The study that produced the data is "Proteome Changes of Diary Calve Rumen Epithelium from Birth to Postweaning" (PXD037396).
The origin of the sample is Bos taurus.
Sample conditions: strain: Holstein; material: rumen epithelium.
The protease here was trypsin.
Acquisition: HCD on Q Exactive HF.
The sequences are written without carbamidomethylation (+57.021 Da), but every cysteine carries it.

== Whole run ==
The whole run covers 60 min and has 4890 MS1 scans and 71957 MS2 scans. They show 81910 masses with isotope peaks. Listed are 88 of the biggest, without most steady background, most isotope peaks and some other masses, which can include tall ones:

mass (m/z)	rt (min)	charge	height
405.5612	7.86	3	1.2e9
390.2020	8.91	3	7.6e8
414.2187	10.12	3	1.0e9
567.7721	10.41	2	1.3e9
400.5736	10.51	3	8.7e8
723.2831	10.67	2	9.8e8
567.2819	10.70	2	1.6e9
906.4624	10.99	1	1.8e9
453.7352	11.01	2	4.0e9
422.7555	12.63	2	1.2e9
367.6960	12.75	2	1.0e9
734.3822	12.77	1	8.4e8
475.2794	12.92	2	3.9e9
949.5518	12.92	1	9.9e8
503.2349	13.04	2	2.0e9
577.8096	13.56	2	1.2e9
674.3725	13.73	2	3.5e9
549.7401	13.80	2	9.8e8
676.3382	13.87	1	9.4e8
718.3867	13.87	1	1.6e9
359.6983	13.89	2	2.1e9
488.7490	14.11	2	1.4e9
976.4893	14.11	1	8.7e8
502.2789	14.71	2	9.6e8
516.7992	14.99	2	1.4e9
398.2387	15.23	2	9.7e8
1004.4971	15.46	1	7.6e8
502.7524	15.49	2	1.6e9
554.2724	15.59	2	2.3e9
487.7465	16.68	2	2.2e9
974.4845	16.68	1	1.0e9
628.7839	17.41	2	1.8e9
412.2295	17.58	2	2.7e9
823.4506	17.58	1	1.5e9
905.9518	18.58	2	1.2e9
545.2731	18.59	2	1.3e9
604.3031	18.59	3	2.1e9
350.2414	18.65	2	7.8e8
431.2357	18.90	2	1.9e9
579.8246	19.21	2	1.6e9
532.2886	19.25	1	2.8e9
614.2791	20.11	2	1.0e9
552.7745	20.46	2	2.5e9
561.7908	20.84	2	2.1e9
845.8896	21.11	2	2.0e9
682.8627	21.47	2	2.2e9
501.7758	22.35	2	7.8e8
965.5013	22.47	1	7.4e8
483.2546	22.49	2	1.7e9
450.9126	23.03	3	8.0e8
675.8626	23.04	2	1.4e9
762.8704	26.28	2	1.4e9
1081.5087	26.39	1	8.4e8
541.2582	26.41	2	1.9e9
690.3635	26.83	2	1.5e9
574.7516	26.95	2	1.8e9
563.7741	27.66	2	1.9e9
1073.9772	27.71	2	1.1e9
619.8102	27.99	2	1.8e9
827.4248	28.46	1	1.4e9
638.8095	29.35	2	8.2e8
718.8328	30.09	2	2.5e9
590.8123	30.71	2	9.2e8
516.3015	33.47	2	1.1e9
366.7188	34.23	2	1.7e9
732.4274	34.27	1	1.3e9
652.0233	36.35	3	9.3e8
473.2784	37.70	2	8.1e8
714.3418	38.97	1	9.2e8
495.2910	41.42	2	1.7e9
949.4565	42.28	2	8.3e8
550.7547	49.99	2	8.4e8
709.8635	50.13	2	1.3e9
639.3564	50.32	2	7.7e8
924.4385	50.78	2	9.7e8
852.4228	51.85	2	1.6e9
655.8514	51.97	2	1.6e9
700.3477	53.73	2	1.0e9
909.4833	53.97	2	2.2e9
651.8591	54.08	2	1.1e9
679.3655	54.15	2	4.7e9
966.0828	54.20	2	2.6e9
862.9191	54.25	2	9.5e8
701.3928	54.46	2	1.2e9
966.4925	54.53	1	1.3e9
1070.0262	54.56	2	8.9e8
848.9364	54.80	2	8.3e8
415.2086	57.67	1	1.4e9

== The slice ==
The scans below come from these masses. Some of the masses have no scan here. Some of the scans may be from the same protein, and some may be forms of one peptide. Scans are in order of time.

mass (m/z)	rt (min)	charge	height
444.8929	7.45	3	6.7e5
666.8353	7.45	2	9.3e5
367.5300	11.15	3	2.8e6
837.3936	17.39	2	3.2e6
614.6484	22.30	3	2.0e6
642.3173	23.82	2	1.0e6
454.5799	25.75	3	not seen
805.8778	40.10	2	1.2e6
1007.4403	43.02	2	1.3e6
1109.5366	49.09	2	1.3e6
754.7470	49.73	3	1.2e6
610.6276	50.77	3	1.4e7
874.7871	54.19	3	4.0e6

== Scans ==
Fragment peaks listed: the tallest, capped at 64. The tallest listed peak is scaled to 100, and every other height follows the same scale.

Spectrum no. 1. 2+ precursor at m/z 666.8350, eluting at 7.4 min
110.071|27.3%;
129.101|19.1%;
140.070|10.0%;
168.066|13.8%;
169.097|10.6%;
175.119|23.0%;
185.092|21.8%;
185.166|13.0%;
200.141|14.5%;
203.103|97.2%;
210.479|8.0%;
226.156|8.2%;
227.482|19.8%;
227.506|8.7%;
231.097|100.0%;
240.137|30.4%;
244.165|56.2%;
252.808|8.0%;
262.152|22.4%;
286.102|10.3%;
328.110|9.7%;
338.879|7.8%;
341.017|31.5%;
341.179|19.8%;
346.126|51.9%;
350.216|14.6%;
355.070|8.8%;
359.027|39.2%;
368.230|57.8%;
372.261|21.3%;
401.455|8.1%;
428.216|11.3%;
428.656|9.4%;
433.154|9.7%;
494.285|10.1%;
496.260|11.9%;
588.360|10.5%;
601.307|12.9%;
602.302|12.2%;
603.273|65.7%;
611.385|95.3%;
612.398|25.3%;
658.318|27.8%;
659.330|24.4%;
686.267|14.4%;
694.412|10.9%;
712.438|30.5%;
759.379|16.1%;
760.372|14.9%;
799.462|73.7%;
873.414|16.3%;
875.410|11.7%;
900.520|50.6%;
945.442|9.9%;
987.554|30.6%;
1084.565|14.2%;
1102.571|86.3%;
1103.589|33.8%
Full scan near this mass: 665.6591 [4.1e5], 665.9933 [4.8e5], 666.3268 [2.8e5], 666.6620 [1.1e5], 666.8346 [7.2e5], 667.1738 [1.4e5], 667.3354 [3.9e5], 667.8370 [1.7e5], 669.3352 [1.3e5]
Annotation: 244.165 y2, 372.261 y3, 611.385 y6, 712.438 y7, 799.462 y8, 900.520 y9, 987.554 y10, 494.285 y10^2, 1102.571 y11, 231.097 b2, 346.126 b3, 433.154 b4, 129.101 y1-H2O, 226.156 y2-H2O, 694.412 y7-H2O, 1084.565 y11-H2O, 328.110 b3-H2O, 203.103 a2, 658.318 prec-NH3^2, 169.097 internal-PA, 200.141 internal-AK, 240.137 internal-PAA, 341.179 internal-TPAA, 368.230 internal-PAAK
First choice: TEN[Deamidated]STSTPAAKPK (prob. 99%)
From: Histone H1.0 (H1-0, Q0IIJ2)

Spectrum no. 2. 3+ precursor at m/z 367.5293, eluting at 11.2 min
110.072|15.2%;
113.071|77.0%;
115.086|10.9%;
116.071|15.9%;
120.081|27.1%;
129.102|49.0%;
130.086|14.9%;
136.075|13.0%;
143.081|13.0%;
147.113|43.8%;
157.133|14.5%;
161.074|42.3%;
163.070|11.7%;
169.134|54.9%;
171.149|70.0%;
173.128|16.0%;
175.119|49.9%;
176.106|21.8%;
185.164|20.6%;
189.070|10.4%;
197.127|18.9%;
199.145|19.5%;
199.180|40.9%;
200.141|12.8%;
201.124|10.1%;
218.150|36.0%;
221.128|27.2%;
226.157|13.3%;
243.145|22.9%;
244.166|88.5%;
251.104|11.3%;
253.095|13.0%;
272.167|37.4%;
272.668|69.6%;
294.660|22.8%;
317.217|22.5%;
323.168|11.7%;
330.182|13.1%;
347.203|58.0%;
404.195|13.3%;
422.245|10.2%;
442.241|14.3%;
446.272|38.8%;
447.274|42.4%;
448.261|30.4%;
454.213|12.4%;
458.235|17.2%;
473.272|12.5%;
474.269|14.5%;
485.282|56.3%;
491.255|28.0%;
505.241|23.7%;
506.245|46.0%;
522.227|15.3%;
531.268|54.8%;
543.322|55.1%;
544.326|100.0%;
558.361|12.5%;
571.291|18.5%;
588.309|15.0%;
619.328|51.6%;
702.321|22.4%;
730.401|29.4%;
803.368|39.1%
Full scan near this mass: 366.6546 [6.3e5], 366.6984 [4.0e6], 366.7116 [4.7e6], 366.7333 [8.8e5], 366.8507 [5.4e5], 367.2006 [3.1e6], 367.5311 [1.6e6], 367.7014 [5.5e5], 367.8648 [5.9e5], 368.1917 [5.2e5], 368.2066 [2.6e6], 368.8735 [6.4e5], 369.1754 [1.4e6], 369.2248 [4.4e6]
Annotation: 147.113 y1, 218.150 y2, 442.241 y4, 571.291 y5, 702.321 y6, 803.368 y7, 199.145 b2, 129.102 y1-H2O, 130.086 y1-NH3, 200.141 y2-H2O, 201.124 y2-NH3, 171.149 a2, 110.072 imm(H)
First choice: VVVTMEHSAK (prob. 99%)
From: Succinyl-CoA:3-ketoacid-coenzyme A transferase (OXCT1, Q24JZ7)

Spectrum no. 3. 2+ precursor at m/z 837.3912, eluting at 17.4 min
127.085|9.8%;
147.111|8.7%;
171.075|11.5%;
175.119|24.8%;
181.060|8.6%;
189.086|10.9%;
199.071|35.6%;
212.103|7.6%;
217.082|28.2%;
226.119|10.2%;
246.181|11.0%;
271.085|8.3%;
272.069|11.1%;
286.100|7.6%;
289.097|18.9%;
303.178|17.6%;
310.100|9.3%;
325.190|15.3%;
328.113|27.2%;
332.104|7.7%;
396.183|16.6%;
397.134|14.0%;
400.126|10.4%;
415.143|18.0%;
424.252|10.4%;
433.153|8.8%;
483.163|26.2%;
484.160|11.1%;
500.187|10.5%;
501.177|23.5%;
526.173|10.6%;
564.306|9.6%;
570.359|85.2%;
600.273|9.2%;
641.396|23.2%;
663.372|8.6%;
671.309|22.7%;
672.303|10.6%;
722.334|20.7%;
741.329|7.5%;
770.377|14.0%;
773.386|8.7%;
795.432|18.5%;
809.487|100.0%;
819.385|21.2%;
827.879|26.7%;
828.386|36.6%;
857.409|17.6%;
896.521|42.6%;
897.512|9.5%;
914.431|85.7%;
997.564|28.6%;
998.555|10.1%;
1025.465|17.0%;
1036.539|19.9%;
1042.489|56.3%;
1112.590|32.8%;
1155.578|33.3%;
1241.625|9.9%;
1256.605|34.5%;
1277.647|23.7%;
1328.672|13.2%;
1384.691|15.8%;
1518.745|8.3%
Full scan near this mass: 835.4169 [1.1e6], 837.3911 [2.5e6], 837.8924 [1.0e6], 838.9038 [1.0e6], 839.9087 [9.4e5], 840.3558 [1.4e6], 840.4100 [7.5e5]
Annotation: 147.111 y1, 246.181 y2, 570.359 y5, 641.396 y6, 809.487 y8, 896.521 y9, 997.564 y10, 1112.590 y11, 1241.625 y12, 1328.672 y13, 217.082 b2, 433.153 b4, 199.071 b2-H2O, 328.113 b3-H2O, 415.143 b4-H2O, 189.086 a2, 828.386 prec-H2O^2, 424.252 internal-PQVV
First choice: ESESEDTSPAAPQVVK (prob. 99%)
From: H/ACA ribonucleoprotein complex subunit DKC1 (DKC1, A7YWH5)

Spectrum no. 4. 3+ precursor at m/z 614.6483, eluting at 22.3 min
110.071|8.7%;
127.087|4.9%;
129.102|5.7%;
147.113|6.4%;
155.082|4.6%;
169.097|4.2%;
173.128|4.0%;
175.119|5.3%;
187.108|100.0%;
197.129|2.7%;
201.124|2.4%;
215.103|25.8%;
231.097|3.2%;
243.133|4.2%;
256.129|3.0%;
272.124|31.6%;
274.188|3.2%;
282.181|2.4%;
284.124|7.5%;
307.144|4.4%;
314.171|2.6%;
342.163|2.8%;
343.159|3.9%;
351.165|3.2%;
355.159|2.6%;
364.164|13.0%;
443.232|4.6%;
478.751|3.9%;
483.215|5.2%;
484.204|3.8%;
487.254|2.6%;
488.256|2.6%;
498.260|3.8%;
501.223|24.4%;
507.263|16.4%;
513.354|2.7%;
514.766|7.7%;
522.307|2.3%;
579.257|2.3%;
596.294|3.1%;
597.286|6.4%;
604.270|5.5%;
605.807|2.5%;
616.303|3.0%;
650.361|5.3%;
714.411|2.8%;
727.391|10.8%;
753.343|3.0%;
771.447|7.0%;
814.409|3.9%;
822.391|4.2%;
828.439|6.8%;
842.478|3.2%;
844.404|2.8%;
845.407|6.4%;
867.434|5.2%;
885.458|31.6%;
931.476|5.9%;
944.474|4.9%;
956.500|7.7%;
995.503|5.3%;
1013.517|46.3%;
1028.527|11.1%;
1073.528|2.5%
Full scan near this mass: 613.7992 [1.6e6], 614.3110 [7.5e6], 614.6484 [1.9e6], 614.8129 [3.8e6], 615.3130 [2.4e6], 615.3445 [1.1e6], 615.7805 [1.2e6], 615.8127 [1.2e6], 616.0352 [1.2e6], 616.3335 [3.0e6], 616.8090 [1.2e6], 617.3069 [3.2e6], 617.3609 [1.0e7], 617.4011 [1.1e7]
Annotation: 175.119 y1, 513.354 y4, 771.447 y7, 931.476 y8, 1028.527 y9, 514.766 y9^2, 604.270 b5, 351.165 b6^2, 814.409 b7, 342.163 b6-H2O^2, 110.071 imm(H)
First choice: TTHYTPLPCGSNPLKR (prob. 90%)
From: H/ACA ribonucleoprotein complex subunit DKC1 (DKC1, A7YWH5)
Further peaks fit a co-eluting peptide: DVGAGTLLHGCK, 2+, precursor 614.31. Ions: 147.113 y1, 215.103 b2, 272.124 b3, 307.144 y2, 343.159 b4, 364.164 y3, 501.223 y4, 727.391 y6, 828.439 y7, 885.458 y8, 956.500 y9, 1013.517 y10

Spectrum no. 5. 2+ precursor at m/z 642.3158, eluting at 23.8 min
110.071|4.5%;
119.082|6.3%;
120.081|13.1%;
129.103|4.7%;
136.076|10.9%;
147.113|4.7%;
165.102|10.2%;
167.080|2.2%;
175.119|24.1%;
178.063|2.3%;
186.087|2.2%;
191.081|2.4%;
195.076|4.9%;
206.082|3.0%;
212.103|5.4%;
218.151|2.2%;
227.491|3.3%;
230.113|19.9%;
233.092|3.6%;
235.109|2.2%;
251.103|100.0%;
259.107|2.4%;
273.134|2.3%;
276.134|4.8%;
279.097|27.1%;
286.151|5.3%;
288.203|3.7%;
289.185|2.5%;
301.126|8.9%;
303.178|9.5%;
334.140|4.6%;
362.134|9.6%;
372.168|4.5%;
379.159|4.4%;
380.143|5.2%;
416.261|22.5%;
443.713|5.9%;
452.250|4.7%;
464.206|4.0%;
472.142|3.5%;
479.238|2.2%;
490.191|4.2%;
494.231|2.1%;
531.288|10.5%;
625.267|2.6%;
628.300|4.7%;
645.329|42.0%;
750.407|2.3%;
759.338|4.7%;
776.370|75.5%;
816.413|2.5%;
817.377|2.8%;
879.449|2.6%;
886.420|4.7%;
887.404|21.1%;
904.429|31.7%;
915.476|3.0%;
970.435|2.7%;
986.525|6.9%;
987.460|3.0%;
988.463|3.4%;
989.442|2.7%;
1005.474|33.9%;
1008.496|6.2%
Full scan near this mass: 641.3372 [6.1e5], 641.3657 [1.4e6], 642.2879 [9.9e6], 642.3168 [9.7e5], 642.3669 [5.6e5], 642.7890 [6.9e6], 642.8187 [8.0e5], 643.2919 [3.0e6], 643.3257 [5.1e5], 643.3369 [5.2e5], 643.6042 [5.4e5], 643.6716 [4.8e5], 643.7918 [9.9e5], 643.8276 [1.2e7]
Annotation: 147.113 y1, 218.151 y2, 289.185 y3, 452.250 y4, 750.407 y7, 879.449 y8, 1008.496 y9, 276.134 b2, 129.103 y1-H2O, 259.107 b2-NH3, 120.081 imm(F), 136.076 imm(Y)
First choice: FQEEANIYAAK (prob. 85%)
From: Pre-B-cell leukemia transcription factor 1 (PBX1, A0A3Q1LQP6)
Further peaks fit a co-eluting peptide: DYTQMNDLQR, 2+, precursor 642.29. Ions: 175.119 y1, 279.097 b2, 303.178 y2, 380.143 b3, 416.261 y3, 531.288 y4, 645.329 y5, 776.370 y6, 904.429 y7, 1005.474 y8

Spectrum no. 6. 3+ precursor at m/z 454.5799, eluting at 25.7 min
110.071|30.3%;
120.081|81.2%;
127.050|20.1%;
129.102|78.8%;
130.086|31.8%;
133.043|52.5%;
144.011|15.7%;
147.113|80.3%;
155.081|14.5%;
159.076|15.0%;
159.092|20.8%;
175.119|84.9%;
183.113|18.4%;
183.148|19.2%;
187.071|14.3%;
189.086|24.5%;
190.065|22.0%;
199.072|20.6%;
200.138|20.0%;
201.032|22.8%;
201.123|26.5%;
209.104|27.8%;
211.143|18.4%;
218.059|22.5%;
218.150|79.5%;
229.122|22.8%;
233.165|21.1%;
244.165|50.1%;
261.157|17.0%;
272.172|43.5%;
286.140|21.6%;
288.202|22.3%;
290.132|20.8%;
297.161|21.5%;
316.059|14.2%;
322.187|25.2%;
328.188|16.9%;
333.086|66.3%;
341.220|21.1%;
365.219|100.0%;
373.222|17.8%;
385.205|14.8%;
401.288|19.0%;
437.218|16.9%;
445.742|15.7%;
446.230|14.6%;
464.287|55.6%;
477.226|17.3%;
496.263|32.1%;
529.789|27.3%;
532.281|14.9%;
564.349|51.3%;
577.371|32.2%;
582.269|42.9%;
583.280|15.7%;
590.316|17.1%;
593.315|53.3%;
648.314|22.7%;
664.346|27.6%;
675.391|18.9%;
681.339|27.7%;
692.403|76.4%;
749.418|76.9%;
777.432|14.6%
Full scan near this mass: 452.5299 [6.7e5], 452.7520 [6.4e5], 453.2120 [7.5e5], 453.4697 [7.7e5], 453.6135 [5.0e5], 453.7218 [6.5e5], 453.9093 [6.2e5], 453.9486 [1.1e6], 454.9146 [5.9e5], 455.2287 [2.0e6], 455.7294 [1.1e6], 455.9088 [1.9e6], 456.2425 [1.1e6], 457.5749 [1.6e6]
Annotation: 175.119 y1, 496.263 y4, 593.315 y5, 297.161 y5^2, 664.346 y6, 777.432 y7, 229.122 b2, 328.188 b3, 385.205 b4, 201.123 a2, 110.071 imm(H)
First choice: LDVGEAIAPPSHR (prob. 99%)
From: Proline, glutamate and leucine rich protein 1 (PELP1, E1BDV5)
Further peaks fit a co-eluting peptide: CGDLVFAK, 2+, precursor 455.23. Ions: 147.113 y1, 218.059 b2, 218.150 y2, 333.086 b3, 365.219 y3, 464.287 y4, 577.371 y5, 749.418 y7

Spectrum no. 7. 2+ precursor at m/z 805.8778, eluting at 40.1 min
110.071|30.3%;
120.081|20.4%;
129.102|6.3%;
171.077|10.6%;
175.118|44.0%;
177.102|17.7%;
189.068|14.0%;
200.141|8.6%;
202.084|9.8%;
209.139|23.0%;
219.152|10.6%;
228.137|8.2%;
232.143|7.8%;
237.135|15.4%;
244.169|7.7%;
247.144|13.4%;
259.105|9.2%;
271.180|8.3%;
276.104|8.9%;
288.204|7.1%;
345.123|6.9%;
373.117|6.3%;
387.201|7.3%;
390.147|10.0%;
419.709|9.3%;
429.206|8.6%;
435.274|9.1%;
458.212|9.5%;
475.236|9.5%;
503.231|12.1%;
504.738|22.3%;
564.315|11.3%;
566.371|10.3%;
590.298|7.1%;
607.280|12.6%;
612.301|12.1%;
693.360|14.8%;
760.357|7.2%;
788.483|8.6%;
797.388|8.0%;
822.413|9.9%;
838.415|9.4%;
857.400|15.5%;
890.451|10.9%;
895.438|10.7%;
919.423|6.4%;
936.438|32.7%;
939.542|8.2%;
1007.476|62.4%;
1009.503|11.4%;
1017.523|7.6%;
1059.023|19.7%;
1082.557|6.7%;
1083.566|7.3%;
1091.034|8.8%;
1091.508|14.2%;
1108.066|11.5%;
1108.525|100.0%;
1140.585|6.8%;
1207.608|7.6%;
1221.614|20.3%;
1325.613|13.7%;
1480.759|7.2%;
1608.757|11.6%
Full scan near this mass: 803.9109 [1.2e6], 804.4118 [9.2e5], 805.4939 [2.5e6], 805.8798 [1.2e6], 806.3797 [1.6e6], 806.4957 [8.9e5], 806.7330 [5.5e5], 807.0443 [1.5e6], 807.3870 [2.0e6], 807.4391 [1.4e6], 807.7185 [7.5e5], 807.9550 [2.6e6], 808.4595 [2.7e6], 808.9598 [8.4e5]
Annotation: 175.118 y1, 288.204 y2, 435.274 y3, 564.315 y4, 693.360 y5, 822.413 y6, 936.438 y7, 1007.476 y8, 1108.525 y9, 1221.614 y10, 189.068 b2, 276.104 b3, 390.147 b4, 503.231 b5, 271.180 y2-NH3, 919.423 y7-NH3, 1091.508 y9-NH3, 373.117 b4-NH3, 475.236 a5, 200.141 internal-NL-CO, 202.084 internal-SN, 228.137 internal-NL, 259.105 internal-GSN, 120.081 imm(F)
First choice: MGSNLTANEEEFLR (prob. 99%)
From: Beta-catenin-interacting protein 1 (CTNNBIP1, Q5E9N2)

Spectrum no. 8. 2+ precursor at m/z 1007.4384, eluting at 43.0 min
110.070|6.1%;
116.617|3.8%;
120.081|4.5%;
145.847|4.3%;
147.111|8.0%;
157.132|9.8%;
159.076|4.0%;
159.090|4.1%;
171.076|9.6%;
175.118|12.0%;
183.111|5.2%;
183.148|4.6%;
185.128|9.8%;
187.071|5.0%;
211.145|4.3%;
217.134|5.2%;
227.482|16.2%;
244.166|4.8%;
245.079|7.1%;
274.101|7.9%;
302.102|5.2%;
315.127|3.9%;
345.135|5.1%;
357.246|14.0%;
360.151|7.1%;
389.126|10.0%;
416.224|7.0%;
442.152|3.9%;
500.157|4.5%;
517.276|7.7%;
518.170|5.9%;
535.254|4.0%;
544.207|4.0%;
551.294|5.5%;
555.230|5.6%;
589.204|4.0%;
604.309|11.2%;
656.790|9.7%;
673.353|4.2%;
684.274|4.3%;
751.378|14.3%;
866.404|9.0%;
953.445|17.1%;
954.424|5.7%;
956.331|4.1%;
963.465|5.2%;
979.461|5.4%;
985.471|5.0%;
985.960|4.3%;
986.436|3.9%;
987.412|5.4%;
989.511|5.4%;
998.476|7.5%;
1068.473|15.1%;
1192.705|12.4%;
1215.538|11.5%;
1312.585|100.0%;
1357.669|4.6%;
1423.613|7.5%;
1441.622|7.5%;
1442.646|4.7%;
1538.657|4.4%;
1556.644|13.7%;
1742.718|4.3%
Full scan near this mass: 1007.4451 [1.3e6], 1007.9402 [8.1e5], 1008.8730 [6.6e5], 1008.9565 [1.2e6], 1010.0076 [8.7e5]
Annotation: 147.111 y1, 357.246 y3, 517.276 y4, 604.309 y5, 751.378 y6, 866.404 y7, 953.445 y8, 1068.473 y9, 1215.538 y10, 1312.585 y11, 656.790 y11^2, 1441.622 y12, 1556.644 y13, 1742.718 y15, 185.128 b2, 1423.613 y12-H2O, 1538.657 y13-H2O, 684.274 b7-H2O, 157.132 a2, 244.166 a3, 159.076 internal-AS, 183.148 internal-PI-CO, 187.071 internal-GE, 211.145 internal-PI, 274.101 internal-SGE, 360.151 internal-PFD, 389.126 internal-SGED, 120.081 imm(F)
First choice: LASGEDEPFDSDFSCPIK (prob. 99%)
From: Nucleoporin 88 (NUP88, F6R672)

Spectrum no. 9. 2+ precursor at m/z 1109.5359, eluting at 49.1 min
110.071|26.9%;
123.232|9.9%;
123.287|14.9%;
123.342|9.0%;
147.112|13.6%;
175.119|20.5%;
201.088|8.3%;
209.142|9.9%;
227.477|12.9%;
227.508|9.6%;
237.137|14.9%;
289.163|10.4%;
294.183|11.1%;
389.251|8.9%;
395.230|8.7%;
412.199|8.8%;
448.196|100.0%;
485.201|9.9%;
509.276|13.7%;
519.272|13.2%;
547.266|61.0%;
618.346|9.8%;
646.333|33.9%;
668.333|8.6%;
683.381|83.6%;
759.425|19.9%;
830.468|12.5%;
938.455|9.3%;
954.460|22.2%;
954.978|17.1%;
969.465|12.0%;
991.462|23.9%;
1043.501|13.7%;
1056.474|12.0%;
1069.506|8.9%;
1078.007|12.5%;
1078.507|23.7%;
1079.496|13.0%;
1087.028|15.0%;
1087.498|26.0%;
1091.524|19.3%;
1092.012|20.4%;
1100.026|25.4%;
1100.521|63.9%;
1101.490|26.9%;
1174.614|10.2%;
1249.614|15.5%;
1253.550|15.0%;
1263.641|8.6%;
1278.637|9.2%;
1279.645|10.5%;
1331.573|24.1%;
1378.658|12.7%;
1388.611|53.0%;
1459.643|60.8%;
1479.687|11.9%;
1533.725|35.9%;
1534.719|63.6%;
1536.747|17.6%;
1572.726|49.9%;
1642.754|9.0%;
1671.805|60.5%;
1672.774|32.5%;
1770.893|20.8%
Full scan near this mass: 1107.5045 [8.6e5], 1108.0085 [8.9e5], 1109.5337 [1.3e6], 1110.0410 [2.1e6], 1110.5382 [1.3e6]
Annotation: 147.112 y1, 294.183 y2, 395.230 y3, 509.276 y5, 969.465 y9, 1331.573 y12, 1388.611 y13, 1459.643 y14, 1572.726 y15, 1671.805 y16, 1770.893 y17, 954.460 y18^2, 448.196 b3, 547.266 b4, 646.333 b5, 759.425 b6, 830.468 b7, 1249.614 b11, 519.272 a4, 1100.521 prec-H2O^2, 237.137 internal-HV, 110.071 imm(H)
First choice: YFHVVIAGPQDSPFEGGTFK and a sodium ion in place of a proton (+21.982 Da), position not fixed by the fragments (prob. 90%)
From: Ubiquitin-conjugating enzyme E2 N (UBE2N, Q0P5K3)

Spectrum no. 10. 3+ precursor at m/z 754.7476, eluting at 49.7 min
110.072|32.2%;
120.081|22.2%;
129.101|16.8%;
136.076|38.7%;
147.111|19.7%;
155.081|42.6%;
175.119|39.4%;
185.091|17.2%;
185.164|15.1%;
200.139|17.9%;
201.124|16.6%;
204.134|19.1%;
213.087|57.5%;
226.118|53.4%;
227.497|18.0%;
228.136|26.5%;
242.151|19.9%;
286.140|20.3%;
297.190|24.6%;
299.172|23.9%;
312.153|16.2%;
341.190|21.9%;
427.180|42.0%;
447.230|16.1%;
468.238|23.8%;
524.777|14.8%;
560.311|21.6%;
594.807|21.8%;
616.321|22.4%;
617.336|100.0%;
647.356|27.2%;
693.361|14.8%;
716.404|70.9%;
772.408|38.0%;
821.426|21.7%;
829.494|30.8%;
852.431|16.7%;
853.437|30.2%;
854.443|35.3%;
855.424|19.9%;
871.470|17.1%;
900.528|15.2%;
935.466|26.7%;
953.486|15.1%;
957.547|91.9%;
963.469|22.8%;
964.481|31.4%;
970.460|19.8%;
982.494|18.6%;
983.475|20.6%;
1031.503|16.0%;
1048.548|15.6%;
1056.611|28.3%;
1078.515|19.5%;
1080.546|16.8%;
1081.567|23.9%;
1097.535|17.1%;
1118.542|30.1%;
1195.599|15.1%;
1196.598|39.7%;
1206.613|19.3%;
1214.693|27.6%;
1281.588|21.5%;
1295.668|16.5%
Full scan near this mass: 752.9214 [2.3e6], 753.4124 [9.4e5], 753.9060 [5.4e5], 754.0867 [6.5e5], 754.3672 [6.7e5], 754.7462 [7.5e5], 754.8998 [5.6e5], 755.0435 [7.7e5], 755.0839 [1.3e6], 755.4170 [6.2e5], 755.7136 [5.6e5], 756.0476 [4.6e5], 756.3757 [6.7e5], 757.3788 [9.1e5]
Annotation: 175.119 y1, 447.230 y4, 560.311 y5, 617.336 y6, 716.404 y7, 829.494 y8, 900.528 y9, 957.547 y10, 1056.611 y11, 1214.693 y13, 693.361 b8, 821.426 b9, 935.466 b10, 468.238 b10^2, 1048.548 b11, 524.777 b11^2, 1206.613 b13, 1118.542 b12-NH3, 594.807 b13-H2O^2, 228.136 internal-AVG, 242.151 internal-GAL, 299.172 internal-AVGA, 110.072 imm(H)
First choice: LHGTVGGAQNLSAVGALVGLSNAR (prob. 99%)
From: Proline, glutamate and leucine rich protein 1 (PELP1, E1BDV5)

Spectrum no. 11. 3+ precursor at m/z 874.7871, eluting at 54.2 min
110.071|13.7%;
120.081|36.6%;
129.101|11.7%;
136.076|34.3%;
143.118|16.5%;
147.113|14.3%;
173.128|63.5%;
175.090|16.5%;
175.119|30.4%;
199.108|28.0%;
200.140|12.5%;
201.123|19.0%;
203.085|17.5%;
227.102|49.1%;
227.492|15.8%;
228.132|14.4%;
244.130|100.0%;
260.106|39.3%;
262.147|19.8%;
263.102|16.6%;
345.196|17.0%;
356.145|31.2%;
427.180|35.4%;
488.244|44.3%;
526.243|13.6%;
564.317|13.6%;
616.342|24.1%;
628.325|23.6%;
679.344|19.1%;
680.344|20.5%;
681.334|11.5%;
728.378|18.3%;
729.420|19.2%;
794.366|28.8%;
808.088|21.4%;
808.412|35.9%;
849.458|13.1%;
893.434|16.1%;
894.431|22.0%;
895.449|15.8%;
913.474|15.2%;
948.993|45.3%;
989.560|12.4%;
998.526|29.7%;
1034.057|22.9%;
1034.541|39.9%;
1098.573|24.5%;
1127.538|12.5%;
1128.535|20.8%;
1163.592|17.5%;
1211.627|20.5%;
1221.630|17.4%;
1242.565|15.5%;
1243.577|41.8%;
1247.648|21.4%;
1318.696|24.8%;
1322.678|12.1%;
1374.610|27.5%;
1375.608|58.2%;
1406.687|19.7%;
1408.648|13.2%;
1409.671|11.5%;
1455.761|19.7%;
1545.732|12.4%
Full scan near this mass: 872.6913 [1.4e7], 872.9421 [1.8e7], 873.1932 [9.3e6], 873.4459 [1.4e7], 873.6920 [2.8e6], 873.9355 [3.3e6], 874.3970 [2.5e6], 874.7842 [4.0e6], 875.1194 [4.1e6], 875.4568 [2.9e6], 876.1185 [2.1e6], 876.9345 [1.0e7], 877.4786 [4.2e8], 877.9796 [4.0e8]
Annotation: 175.119 y1, 262.147 y2, 488.244 y4, 616.342 y5, 729.420 y6, 989.560 y8, 1247.648 y10, 1318.696 y11, 1455.761 y12, 728.378 y12^2, 913.474 y15^2, 948.993 y16^2, 998.526 y17^2, 1034.057 y18^2, 1098.573 y19^2, 1211.627 y21^2, 201.123 b2, 679.344 b13-H2O^2, 173.128 a2, 356.145 internal-PEE, 427.180 internal-PEEA, 110.071 imm(H), 120.081 imm(F)
First choice: SLPEEAVAEIQHAEEFLIKPESR (prob. 99%)
From: H/ACA ribonucleoprotein complex subunit DKC1 (DKC1, A7YWH5)

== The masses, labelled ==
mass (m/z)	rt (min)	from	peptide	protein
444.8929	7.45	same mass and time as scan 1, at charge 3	TEN[Deamidated]STSTPAAKPK	H1-0
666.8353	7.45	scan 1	TEN[Deamidated]STSTPAAKPK	H1-0
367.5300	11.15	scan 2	VVVTMEHSAK	OXCT1
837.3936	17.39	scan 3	ESESEDTSPAAPQVVK	DKC1
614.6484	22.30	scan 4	TTHYTPLPCGSNPLKR	DKC1
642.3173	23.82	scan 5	FQEEANIYAAK	PBX1
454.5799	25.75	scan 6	LDVGEAIAPPSHR	PELP1
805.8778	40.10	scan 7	MGSNLTANEEEFLR	CTNNBIP1
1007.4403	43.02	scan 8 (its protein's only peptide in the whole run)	LASGEDEPFDSDFSCPIK	NUP88 (rests on one peptide)
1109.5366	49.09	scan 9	YFHVVIAGPQDSPFEGGTFK with a sodium ion in place of a proton (+21.982 Da) (unlocalised)	UBE2N
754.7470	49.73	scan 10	LHGTVGGAQNLSAVGALVGLSNAR	PELP1
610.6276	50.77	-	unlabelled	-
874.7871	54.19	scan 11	SLPEEAVAEIQHAEEFLIKPESR	DKC1

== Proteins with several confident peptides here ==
- Scans 3, 4 and 11: 3 peptides of H/ACA ribonucleoprotein complex subunit DKC1 (DKC1, A7YWH5). These scans cover residues 21-43, 66-81 and 450-465 of its 506 residues.
- Scans 6 and 10: 2 peptides of Proline, glutamate and leucine rich protein 1 (PELP1, E1BDV5). These scans cover residues 176-199 and 601-613 of its 1217 residues.